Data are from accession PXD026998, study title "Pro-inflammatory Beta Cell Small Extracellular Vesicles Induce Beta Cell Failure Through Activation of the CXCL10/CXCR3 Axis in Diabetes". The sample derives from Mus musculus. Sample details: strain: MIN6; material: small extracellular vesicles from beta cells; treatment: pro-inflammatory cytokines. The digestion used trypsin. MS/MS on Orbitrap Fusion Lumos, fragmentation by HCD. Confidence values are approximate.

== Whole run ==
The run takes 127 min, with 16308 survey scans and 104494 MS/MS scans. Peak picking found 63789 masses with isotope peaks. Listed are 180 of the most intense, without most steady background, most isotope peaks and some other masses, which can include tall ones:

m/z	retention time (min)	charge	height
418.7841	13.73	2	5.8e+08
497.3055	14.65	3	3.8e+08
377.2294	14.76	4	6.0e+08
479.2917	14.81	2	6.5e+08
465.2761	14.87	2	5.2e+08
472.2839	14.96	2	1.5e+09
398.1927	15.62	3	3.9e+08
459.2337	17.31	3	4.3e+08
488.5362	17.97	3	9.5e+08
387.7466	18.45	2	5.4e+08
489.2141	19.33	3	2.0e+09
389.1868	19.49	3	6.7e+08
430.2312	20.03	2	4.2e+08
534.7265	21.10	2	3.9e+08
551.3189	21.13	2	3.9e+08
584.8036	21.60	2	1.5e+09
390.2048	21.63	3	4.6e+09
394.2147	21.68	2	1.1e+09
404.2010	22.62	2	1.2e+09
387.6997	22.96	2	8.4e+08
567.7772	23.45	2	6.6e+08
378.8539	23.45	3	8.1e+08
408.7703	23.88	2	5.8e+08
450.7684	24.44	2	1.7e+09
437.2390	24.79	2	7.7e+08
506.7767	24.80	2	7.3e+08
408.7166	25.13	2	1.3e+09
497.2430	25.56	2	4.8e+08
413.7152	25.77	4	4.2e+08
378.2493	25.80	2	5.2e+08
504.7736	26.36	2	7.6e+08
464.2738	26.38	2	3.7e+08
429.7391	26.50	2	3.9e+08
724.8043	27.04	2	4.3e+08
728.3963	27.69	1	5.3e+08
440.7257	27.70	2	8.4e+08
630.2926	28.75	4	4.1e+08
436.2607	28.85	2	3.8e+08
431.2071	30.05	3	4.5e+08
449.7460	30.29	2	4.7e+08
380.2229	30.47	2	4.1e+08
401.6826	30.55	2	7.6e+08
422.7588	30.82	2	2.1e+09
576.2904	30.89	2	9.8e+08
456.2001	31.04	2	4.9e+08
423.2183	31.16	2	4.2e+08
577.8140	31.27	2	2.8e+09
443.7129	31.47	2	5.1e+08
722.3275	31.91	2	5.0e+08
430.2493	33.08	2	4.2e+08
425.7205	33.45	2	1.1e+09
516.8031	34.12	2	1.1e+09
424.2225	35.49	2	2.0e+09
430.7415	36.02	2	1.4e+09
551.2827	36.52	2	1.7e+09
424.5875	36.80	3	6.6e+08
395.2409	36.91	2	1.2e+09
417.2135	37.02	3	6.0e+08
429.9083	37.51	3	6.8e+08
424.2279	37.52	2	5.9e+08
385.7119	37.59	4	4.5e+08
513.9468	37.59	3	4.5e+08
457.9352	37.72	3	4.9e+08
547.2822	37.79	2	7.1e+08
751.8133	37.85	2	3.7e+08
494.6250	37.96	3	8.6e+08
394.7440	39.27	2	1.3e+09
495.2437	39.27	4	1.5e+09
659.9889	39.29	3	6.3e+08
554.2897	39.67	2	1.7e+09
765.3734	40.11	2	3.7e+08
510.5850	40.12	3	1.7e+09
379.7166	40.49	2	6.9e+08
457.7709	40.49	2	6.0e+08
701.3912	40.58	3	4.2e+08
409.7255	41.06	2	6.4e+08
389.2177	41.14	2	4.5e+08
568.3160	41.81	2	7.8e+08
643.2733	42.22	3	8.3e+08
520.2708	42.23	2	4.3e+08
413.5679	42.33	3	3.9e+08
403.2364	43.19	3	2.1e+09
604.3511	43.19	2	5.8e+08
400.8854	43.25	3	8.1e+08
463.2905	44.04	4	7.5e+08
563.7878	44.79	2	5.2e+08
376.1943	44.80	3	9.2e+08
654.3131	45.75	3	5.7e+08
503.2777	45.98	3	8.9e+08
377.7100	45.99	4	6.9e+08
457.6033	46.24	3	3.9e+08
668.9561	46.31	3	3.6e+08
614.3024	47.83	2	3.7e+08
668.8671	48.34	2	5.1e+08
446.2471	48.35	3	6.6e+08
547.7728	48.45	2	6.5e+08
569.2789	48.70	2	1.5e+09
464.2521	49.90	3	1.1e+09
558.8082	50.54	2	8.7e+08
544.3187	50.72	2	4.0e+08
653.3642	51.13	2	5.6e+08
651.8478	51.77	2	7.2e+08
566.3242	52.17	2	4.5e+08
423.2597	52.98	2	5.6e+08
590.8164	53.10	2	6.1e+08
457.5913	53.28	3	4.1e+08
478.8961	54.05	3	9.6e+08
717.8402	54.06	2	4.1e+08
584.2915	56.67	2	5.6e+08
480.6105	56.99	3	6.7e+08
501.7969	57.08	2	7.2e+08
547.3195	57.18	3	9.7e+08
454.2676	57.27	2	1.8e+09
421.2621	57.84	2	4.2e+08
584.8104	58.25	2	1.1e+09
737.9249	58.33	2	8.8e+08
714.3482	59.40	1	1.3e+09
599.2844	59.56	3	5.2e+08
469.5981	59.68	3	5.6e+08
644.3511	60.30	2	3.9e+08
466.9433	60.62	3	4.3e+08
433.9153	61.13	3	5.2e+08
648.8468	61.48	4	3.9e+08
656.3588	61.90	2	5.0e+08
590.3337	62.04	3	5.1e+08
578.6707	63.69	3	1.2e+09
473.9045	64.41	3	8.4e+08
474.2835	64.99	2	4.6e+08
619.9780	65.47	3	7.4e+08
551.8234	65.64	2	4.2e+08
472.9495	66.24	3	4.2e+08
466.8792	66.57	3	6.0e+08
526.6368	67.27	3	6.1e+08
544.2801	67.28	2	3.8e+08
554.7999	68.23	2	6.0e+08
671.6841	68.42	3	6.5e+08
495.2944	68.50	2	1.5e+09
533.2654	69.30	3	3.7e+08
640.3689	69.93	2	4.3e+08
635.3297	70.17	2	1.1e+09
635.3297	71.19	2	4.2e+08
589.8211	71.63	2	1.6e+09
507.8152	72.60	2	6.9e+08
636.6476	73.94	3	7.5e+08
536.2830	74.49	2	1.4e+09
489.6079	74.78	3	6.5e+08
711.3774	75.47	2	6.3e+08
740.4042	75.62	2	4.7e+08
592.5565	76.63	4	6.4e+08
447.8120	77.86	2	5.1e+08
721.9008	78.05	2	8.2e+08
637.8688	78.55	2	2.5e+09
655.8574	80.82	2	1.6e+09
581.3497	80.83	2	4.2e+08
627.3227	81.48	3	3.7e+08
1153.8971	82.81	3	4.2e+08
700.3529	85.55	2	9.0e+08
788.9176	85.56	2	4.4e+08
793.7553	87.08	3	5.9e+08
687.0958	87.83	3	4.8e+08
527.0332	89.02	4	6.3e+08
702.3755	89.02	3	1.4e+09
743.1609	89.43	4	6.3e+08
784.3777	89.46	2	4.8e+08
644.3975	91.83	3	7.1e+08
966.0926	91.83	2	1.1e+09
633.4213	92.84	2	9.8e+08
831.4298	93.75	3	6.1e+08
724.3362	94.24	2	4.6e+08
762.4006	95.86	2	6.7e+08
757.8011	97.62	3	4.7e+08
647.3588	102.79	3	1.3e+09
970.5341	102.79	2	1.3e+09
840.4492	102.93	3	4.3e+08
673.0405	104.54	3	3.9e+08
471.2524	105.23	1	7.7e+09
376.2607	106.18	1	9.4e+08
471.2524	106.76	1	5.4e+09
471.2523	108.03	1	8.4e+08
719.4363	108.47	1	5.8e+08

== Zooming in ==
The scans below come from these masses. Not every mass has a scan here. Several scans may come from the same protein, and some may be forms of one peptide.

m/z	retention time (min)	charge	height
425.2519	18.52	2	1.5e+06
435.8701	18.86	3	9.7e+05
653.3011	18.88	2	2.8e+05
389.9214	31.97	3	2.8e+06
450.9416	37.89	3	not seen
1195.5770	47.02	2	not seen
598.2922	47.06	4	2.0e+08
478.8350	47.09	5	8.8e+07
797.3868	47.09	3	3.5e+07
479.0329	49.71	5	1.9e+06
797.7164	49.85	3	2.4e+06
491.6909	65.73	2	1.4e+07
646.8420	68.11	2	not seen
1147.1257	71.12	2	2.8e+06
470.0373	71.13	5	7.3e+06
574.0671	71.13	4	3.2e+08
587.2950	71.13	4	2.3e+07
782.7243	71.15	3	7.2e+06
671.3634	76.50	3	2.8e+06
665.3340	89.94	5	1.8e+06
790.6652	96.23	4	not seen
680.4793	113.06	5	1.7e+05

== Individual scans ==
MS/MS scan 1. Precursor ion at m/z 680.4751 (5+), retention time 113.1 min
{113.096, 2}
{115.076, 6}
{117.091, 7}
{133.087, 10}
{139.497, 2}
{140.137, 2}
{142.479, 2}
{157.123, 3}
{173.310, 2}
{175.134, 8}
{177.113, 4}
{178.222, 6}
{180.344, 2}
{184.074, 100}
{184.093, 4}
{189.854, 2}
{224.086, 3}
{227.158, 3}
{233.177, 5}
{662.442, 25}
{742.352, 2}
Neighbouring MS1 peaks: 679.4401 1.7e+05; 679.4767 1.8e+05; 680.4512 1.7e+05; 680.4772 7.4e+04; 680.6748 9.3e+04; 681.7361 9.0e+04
Ion assignments: none made
Best candidate: unassigned

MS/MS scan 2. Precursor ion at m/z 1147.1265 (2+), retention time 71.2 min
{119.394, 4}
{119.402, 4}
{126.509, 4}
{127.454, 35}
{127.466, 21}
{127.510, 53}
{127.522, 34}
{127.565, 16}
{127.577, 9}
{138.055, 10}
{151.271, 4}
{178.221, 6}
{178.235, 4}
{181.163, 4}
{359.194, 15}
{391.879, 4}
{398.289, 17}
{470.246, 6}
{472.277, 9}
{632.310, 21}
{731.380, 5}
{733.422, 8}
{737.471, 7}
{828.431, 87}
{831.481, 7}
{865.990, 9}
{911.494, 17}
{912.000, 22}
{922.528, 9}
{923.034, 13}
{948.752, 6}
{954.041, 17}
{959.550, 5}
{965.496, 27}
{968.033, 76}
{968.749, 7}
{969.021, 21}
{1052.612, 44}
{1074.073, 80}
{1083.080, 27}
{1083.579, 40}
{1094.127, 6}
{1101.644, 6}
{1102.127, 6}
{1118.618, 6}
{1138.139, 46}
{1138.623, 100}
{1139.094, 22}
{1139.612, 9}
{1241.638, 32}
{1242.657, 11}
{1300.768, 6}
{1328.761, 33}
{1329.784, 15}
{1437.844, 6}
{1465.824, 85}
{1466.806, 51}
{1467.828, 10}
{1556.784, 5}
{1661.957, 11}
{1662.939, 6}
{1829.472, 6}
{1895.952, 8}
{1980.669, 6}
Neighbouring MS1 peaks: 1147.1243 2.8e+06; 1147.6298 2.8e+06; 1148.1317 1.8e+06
Ion assignments: 359.194 y3; 398.289 b3; 470.246 internal-PVC[+57.0215]L; 472.277 y4; 632.310 y5; 731.380 y6; 733.422 b12++; 737.471 b6; 828.431 y7; 831.481 b14++; 911.494 b15++; 912.000 b15++ isotope; 965.496 y8; 968.033 b16++; 1052.612 b9; 1074.073 b18++; 1138.623 p-NH3++; 1241.638 y10; 1300.768 a11; 1328.761 b11; 1465.824 b12; 1556.784 y13; 1661.957 b14; 1895.952 y16
Best candidate: LKRPIELSDYIHPVC[+57.0215]LPDK
Confidence in the match: firm

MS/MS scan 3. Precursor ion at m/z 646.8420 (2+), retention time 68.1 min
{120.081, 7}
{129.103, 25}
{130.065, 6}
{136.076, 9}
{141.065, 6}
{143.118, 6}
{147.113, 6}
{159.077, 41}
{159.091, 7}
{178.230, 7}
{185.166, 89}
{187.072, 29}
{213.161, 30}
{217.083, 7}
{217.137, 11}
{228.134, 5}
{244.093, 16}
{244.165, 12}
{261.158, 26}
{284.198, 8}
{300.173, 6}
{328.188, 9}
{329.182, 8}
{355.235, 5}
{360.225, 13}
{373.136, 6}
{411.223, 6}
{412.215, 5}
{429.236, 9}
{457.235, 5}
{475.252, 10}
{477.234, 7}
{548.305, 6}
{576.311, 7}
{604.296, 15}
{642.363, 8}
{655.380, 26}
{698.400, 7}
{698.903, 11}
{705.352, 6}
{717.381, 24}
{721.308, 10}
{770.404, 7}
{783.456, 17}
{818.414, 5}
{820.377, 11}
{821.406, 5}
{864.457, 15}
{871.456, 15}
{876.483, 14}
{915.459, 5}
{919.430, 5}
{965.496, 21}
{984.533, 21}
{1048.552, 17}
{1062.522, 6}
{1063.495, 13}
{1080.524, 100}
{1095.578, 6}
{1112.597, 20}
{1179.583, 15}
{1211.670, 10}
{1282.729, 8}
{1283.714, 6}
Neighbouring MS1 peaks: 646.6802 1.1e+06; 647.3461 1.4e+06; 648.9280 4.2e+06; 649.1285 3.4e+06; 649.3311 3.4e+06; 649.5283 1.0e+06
Ion assignments: 120.081 immonium F; 185.166 a2; 213.161 b2; 217.083 internal-DT; 261.158 y2; 328.188 b3; 360.225 y3; 411.223 b4-H2O; 429.236 b4; 475.252 y4; 477.234 internal-DTFL; 576.311 b5; 604.296 y5; 717.381 y6; 864.457 y7; 915.459 b8-H2O; 965.496 y8; 1062.522 y9-H2O; 1063.495 y9-NH3; 1080.524 y9; 1179.583 y10
Best candidate: LVDTFLEDVKN
Confidence in the match: firm

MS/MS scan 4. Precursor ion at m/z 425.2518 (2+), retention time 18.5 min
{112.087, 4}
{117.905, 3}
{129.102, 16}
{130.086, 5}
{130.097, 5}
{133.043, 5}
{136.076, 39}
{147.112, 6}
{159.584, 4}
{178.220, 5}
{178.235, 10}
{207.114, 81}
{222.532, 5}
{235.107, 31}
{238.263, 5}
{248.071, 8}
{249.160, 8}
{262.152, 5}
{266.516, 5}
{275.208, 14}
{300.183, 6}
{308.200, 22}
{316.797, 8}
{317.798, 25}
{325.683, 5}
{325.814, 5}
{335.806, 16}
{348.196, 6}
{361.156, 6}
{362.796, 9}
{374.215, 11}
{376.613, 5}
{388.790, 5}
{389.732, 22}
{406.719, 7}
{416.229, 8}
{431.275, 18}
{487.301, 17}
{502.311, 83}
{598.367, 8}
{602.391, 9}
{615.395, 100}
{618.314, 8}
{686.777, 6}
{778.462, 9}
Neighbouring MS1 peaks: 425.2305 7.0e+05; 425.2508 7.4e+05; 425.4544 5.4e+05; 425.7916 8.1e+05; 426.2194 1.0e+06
Ion assignments: 112.087 immonium R-NH3; 129.102 y1-H2O; 130.086 y1-NH3; 136.076 immonium Y; 147.112 y1; 207.114 a2; 235.107 b2; 308.200 y5++; 348.196 b3; 389.732 y6++; 431.275 y3; 502.311 y4; 598.367 y5-NH3; 615.395 y5; 778.462 y6
Best candidate: AYLAQRK
Confidence in the match: firm
Protein: Coatomer subunit epsilon (Cope, O89079)

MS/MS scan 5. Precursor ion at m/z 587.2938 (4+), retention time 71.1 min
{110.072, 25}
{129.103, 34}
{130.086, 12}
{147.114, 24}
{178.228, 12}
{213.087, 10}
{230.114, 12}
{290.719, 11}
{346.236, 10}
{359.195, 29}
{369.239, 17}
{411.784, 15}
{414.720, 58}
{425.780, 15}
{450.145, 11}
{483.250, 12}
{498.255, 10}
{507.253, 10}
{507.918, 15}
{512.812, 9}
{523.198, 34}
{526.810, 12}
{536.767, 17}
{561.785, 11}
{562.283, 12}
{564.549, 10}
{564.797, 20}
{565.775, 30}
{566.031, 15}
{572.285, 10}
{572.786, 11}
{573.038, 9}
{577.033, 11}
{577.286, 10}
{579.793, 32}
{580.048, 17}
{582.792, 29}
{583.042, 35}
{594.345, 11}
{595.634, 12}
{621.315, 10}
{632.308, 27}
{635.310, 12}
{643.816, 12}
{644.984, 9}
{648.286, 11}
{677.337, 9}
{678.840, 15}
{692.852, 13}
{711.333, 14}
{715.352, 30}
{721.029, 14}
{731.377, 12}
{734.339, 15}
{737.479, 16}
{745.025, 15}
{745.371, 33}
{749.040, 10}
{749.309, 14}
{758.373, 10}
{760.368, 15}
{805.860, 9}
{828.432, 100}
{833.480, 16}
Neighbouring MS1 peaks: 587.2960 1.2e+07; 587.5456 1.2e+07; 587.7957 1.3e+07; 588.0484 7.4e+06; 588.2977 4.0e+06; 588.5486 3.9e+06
Against scan 2, this peptide measures about 52.91 Da heavier. The peaks in common include scan 2's b6, y3, y5, y6 and y7.
Ion assignments: 110.072 immonium H; 129.103 y1-H2O; 130.086 y1-NH3; 147.114 y1; 359.195 y3; 369.239 b6++; 414.720 y7++; 425.780 b7++; 483.250 y8++; 572.285 b14+++; 582.792 p-H2O++++; 583.042 p-NH3++++; 621.315 y10++; 632.308 y5; 731.377 y6; 737.479 b6; 745.025 y18+++; 828.432 y7
Best candidate: LKRPIELSDYIHPVC[+57.0215]LPDK + an iron(III) ion in place of three protons (+52.911 Da) (site open)
Confidence in the match: good

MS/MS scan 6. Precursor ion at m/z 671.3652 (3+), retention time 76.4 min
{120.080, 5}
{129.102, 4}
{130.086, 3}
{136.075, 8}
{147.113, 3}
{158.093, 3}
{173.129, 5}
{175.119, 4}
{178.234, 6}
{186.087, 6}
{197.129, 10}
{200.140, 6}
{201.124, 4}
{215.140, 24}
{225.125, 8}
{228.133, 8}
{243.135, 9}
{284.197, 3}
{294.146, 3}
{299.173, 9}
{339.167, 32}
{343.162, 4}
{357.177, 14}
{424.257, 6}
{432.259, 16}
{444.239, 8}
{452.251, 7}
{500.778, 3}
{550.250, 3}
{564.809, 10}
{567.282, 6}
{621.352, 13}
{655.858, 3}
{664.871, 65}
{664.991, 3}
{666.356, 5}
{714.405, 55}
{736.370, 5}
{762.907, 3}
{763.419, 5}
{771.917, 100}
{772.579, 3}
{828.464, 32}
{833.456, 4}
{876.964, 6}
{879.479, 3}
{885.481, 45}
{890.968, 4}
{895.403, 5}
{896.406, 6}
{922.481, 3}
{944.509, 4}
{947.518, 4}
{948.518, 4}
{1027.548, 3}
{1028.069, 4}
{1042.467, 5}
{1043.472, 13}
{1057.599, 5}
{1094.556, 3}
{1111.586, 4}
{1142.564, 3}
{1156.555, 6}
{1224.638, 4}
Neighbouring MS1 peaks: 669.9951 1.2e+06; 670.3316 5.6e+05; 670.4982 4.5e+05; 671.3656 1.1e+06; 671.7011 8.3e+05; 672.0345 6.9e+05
Ion assignments: 158.093 y1-NH3; 173.129 internal-SI-CO; 175.119 y1; 200.140 internal-LN-CO; 201.124 internal-SI; 215.140 a2; 225.125 b2-H2O; 228.133 internal-LN; 243.135 b2; 339.167 b3-H2O; 343.162 internal-NLD; 357.177 b3; 432.259 y4; 444.239 y8++; 452.251 b4-H2O; 500.778 y9++; 564.809 y10++; 567.282 b5-H2O; 621.352 y11++; 655.858 y12-H2O++; 664.871 y12++; 666.356 b6-H2O; 714.405 y13++; 762.907 y14-H2O++; 771.917 y14++; 828.464 y15++; 876.964 y16-NH3++; 885.481 y16++; 1111.586 y10-NH3
Best candidate: ELNLDVSIQLPSRN[+0.9840]SAVR
Confidence in the match: firm

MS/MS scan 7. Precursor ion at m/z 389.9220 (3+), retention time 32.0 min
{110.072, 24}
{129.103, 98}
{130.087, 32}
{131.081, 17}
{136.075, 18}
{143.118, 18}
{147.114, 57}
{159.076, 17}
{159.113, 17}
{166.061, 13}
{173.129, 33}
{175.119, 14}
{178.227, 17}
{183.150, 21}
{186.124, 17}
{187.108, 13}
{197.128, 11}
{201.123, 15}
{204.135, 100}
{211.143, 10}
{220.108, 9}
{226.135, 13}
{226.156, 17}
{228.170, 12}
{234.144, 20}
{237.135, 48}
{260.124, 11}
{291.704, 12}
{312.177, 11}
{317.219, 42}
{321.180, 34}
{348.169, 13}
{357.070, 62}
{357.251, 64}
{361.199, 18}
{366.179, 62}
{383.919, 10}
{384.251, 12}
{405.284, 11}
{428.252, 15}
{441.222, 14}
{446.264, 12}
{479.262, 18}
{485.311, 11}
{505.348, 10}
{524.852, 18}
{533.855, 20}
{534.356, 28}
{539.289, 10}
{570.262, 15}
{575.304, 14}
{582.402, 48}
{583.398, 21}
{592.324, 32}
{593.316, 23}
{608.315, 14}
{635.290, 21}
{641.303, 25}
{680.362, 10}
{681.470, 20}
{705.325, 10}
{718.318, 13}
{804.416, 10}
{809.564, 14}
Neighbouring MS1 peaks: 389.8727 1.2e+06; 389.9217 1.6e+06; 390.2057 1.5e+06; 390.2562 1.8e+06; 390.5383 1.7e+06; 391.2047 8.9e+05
Ion assignments: 129.103 y1-H2O; 130.087 y1-NH3; 131.081 a2; 147.114 y1; 159.076 b2; 260.124 b3; 291.704 y5++; 357.251 y3; 383.919 p-H2O+++; 384.251 p-NH3+++; 405.284 y7++; 505.348 y9++; 524.852 y10-H2O++; 533.855 y10++; 582.402 y5; 681.470 y6; 809.564 y7
Best candidate: TGTVKVPKPIK
Confidence in the match: firm
Protein: Ketosamine-3-kinase (Fn3krp, Q8K274)

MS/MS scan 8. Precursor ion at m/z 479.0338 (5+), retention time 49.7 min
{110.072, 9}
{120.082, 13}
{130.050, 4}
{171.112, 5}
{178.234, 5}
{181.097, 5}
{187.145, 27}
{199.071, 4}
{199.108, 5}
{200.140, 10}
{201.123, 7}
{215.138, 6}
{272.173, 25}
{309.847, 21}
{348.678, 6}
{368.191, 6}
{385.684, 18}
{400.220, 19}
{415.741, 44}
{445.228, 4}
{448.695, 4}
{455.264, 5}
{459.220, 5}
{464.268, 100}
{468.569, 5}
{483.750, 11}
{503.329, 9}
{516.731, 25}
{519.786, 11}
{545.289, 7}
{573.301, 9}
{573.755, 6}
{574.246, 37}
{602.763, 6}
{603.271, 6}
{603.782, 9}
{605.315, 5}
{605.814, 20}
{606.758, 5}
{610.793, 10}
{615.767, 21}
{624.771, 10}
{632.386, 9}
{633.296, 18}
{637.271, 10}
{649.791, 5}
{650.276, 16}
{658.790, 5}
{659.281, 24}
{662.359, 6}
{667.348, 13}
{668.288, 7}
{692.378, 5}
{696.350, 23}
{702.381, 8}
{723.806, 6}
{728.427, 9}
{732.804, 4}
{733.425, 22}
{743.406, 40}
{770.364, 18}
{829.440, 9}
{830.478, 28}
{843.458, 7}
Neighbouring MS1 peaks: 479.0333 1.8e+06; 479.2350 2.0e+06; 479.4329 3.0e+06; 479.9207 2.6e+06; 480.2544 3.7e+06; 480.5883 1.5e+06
Ion assignments: 110.072 immonium H; 120.082 immonium F; 171.112 internal-PT-CO; 181.097 internal-PT-H2O; 199.108 internal-PT; 201.123 internal-TV; 309.847 y8+++; 385.684 b6++; 415.741 y7++; 455.264 y8-H2O++; 459.220 b7++; 464.268 y8++; 503.329 y4; 516.731 b8++; 519.786 y9-H2O++; 574.246 b9++; 615.767 b10-H2O++; 624.771 b10++; 633.296 b5; 659.281 b11-H2O++; 668.288 b11++; 723.806 b12-H2O++; 732.804 b12++; 733.425 y6; 770.364 b6; 830.478 y7
Best candidate: N[+0.9840]RDFVHFDDTSEPPTETVRK
Confidence in the match: good

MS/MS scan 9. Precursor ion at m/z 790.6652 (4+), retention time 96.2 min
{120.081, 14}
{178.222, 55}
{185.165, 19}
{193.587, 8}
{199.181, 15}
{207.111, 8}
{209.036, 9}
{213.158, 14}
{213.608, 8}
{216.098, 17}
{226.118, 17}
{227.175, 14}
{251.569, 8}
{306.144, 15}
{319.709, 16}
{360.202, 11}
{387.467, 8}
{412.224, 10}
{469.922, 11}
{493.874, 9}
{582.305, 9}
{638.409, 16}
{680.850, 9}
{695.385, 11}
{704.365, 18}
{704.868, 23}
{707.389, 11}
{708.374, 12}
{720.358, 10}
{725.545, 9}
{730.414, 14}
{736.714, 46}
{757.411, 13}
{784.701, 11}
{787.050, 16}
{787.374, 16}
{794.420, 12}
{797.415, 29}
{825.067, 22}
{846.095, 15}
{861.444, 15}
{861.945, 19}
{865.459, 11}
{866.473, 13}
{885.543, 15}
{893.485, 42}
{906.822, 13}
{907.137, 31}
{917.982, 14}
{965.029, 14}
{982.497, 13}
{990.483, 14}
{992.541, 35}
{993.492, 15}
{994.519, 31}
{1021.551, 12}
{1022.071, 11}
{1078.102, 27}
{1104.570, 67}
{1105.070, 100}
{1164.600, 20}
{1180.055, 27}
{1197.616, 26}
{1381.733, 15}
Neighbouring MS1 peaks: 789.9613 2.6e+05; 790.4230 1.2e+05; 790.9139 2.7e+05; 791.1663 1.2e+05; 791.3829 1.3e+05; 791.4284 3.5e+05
Ion assignments: 120.081 immonium F; 185.165 a2; 213.158 b2; 319.709 y5++; 469.922 y11+++; 582.305 y9++; 638.409 y5; 704.365 y11++; 704.868 y11++ isotope; 736.714 y17+++; 797.415 y12++; 861.444 y13++; 861.945 y13++ isotope; 906.822 y22+++; 917.982 y14++; 982.497 y15++; 1104.570 y17++; 1105.070 y17++ isotope; 1197.616 y19++
Best candidate: LVDNPQVSVPFELQWMLIHC[+57.0215]DPLRPR
Confidence in the match: good
Protein: Collagen alpha-1(IX) chain (Col9a1, Q05722)

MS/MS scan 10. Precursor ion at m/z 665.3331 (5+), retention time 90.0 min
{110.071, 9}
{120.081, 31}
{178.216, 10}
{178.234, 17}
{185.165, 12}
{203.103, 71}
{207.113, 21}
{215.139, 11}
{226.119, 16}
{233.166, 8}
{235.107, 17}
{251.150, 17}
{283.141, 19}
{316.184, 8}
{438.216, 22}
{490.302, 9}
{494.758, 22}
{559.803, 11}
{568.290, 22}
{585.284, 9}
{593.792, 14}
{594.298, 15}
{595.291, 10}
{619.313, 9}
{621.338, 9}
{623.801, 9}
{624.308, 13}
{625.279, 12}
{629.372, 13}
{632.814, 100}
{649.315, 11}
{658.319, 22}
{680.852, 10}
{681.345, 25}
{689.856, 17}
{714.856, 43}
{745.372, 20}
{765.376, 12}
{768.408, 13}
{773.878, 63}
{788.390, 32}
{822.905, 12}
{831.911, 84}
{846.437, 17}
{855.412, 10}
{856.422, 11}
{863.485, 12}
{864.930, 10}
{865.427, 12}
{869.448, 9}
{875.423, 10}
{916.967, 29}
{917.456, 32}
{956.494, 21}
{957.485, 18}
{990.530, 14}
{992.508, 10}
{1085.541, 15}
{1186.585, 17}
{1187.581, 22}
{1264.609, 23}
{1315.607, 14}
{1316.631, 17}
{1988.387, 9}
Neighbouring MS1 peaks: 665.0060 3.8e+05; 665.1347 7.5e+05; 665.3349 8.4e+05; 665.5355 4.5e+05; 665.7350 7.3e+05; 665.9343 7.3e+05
Ion assignments: 110.071 immonium H; 120.081 immonium F; 207.113 internal-SF-CO; 226.119 internal-PQ; 235.107 internal-SF; 251.150 b2; 283.141 internal-PQG; 438.216 b7++; 494.758 b8++; 568.290 b9++; 585.284 y10-H2O++; 594.298 y10++; 623.801 b10-H2O++; 624.308 b10-NH3++; 625.279 b5; 632.814 b10++; 681.345 b11++; 745.372 b12++; 765.376 b13-NH3++; 773.878 b13++; 864.930 b15-H2O++; 865.427 b15-NH3++; 875.423 b7; 917.456 y16++; 957.485 y8; 1085.541 y19-H2O++; 1187.581 y10; 1264.609 b10; 1316.631 y11
Best candidate: HLQMDIHIFEPQGISFLETESTFM[+15.9949]TNKL
Confidence in the match: good

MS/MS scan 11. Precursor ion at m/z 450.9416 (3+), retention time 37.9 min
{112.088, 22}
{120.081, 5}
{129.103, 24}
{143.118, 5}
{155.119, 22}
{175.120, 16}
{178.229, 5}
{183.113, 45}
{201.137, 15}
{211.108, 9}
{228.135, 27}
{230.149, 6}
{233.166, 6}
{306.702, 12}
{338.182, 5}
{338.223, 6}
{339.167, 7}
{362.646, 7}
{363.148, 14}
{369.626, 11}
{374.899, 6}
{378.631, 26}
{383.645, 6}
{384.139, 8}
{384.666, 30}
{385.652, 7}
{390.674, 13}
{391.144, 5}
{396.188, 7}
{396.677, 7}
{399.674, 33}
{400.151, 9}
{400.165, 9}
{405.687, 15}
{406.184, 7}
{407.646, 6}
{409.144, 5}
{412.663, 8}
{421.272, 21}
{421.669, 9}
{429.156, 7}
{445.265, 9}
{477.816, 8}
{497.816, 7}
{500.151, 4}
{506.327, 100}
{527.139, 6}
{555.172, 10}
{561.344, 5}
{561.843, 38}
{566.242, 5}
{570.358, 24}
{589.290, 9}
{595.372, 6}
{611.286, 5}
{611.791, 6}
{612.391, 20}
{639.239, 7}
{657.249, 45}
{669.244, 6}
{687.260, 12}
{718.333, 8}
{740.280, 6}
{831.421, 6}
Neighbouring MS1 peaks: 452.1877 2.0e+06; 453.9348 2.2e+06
Ion assignments: none made
Best candidate: no confident match

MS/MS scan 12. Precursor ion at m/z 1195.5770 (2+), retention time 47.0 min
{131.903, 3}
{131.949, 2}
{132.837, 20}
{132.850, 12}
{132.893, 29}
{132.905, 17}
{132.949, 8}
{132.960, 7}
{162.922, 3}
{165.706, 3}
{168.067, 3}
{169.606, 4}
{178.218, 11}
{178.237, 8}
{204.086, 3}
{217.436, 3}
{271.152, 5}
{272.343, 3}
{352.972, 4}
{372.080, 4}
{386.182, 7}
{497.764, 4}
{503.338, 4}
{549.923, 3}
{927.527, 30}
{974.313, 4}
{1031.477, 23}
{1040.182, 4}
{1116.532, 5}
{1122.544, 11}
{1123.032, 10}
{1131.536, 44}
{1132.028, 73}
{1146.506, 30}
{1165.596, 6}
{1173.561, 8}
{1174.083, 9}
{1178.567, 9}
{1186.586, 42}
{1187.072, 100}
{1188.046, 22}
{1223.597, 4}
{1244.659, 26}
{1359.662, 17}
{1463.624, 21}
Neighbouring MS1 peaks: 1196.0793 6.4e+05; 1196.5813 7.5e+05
Ion assignments: 271.152 b2; 386.182 b3; 503.338 y4; 927.527 y8; 1031.477 b8; 1122.544 b19++; 1146.506 b9; 1186.586 p-H2O++; 1187.072 p-NH3++; 1244.659 y11; 1359.662 y12; 1463.624 b12
Best candidate: NRDFVHFDDTSEPPTETVRK
Confidence in the match: good

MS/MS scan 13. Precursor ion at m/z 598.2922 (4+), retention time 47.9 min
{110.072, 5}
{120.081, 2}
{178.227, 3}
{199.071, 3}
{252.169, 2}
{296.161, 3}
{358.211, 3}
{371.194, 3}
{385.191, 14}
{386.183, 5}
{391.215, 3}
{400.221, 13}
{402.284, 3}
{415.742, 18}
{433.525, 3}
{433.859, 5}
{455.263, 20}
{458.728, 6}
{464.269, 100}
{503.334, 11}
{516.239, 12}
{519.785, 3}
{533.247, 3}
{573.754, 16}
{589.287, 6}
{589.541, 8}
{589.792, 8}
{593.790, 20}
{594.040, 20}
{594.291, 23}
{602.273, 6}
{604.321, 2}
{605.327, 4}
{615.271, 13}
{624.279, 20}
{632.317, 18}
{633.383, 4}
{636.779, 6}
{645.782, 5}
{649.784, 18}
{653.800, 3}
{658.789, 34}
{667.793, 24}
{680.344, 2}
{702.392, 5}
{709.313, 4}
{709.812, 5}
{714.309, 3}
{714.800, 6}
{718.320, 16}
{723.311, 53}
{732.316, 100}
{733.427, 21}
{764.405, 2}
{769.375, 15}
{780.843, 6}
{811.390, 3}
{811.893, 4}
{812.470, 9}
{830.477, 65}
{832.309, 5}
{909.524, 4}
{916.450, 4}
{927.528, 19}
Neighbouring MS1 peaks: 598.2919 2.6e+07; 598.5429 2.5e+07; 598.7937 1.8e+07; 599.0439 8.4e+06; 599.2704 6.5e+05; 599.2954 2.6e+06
The same neutral mass as scan 12, at another charge. The peaks in common include scan 12's b3, y4 and y8.
Ion assignments: 110.072 immonium H; 120.081 immonium F; 252.169 y4++; 296.161 internal-PPT; 358.211 y6-H2O++; 385.191 b6++; 386.183 b3; 402.284 y3; 415.742 y7++; 455.263 y8-H2O++; 458.728 b7++; 464.269 y8++; 503.334 y4; 516.239 b8++; 519.785 y9-H2O++; 533.247 b4; 573.754 b9++; 593.790 p-H2O++++; 594.040 p-NH3++++; 594.291 p-NH3++++ isotope; 604.321 a5; 615.271 b10-H2O++; 624.279 b10++; 632.317 b5; 658.789 b11-H2O++; 667.793 b11++; 680.344 y12++; 723.311 b12-H2O++; 732.316 b12++; 733.427 y6; 769.375 b6; 780.843 b13++; 811.390 y14++; 811.893 y14++ isotope; 812.470 y7-H2O; 830.477 y7; 909.524 y8-H2O; 916.450 b7; 927.528 y8
Best candidate: NRDFVHFDDTSEPPTETVRK
Confidence in the match: firm

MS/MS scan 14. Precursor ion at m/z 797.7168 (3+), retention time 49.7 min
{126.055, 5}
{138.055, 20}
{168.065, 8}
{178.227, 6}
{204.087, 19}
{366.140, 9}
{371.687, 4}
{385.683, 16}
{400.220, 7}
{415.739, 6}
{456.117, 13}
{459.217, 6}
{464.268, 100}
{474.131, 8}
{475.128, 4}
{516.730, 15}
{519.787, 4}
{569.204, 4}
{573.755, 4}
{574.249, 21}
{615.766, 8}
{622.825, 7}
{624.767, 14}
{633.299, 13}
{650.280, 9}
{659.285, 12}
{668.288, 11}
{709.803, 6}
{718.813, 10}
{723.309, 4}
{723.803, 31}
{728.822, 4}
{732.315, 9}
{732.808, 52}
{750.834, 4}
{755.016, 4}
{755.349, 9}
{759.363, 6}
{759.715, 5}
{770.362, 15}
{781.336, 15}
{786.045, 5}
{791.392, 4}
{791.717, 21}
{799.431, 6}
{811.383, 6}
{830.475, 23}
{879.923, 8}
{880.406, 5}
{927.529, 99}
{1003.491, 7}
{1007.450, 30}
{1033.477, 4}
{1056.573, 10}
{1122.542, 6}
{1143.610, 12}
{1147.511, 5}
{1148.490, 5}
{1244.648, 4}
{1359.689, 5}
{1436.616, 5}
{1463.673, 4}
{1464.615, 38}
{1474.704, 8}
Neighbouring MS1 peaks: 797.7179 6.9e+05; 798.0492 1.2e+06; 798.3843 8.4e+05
Same neutral mass as scan 8, at another charge and at about the same time. Shared peaks include that scan's b8++, b9++, b10++, b11++, b12++, y7, y7++ and y8++.
Ion assignments: 385.683 b6++; 415.739 y7++; 459.217 b7++; 464.268 y8++; 516.730 b8++; 519.787 y9-H2O++; 574.249 b9++; 615.766 b10-H2O++; 622.825 y11++; 624.767 b10++; 633.299 b5; 659.285 b11-H2O++; 668.288 b11++; 723.803 b12-H2O++; 732.808 b12++; 770.362 b6; 781.336 b13++; 791.717 p-H2O+++; 811.383 y14++; 830.475 y7; 879.923 y15++; 927.529 y8; 1056.573 y9; 1143.610 y10; 1244.648 y11; 1359.689 y12; 1436.616 a12; 1464.615 b12; 1474.704 y13
Best candidate: N[+0.9840]RDFVHFDDTSEPPTETVRK
Confidence in the match: good

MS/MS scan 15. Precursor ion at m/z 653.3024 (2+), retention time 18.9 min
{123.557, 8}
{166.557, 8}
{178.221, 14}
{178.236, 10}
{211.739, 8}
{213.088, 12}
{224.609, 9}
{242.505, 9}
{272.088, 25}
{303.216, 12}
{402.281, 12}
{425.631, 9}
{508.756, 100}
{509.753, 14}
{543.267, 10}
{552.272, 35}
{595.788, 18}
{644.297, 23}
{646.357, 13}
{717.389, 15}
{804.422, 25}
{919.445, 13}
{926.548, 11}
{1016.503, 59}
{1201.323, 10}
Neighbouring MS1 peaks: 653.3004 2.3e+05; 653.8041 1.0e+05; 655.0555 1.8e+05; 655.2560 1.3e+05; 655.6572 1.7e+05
Ion assignments: 213.088 internal-PD; 272.088 b3-H2O; 303.216 y2; 402.281 y3; 508.756 y9++; 543.267 y10-H2O++; 552.272 y10++; 595.788 y11++; 644.297 p-H2O++; 646.357 y5; 717.389 y6; 804.422 y7; 919.445 y8; 1016.503 y9
Best candidate: DSSPDSAEDVRK
Confidence in the match: firm

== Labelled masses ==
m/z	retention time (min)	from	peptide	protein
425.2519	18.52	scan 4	AYLAQRK	Cope
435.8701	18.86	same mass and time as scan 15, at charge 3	DSSPDSAEDVRK	-
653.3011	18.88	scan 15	DSSPDSAEDVRK	-
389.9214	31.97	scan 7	TGTVKVPKPIK	Fn3krp
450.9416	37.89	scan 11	unknown	-
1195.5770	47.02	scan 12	NRDFVHFDDTSEPPTETVRK	-
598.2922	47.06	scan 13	NRDFVHFDDTSEPPTETVRK	-
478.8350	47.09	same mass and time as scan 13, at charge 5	NRDFVHFDDTSEPPTETVRK	-
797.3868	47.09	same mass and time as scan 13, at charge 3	NRDFVHFDDTSEPPTETVRK	-
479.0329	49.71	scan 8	N[+0.9840]RDFVHFDDTSEPPTETVRK	-
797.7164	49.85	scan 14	N[+0.9840]RDFVHFDDTSEPPTETVRK	-
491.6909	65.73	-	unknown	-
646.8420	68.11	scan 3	LVDTFLEDVKN	-
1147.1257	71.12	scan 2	LKRPIELSDYIHPVC[+57.0215]LPDK	-
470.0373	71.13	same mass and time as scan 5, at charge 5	LKRPIELSDYIHPVC[+57.0215]LPDK and an iron(III) ion in place of three protons (+52.911 Da), position not fixed by the fragments	-
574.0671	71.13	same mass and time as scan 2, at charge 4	LKRPIELSDYIHPVC[+57.0215]LPDK	-
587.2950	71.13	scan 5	LKRPIELSDYIHPVC[+57.0215]LPDK plus an iron(III) ion in place of three protons (+52.911 Da), site not determined	-
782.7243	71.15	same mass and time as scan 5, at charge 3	LKRPIELSDYIHPVC[+57.0215]LPDK + an iron(III) ion in place of three protons (+52.911 Da) (site open)	-
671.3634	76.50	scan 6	ELNLDVSIQLPSRN[+0.9840]SAVR	-
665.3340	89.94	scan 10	HLQMDIHIFEPQGISFLETESTFM[+15.9949]TNKL	-
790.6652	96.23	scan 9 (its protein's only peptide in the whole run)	LVDNPQVSVPFELQWMLIHC[+57.0215]DPLRPR	Col9a1 (rests on one peptide)
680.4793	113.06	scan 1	unknown	-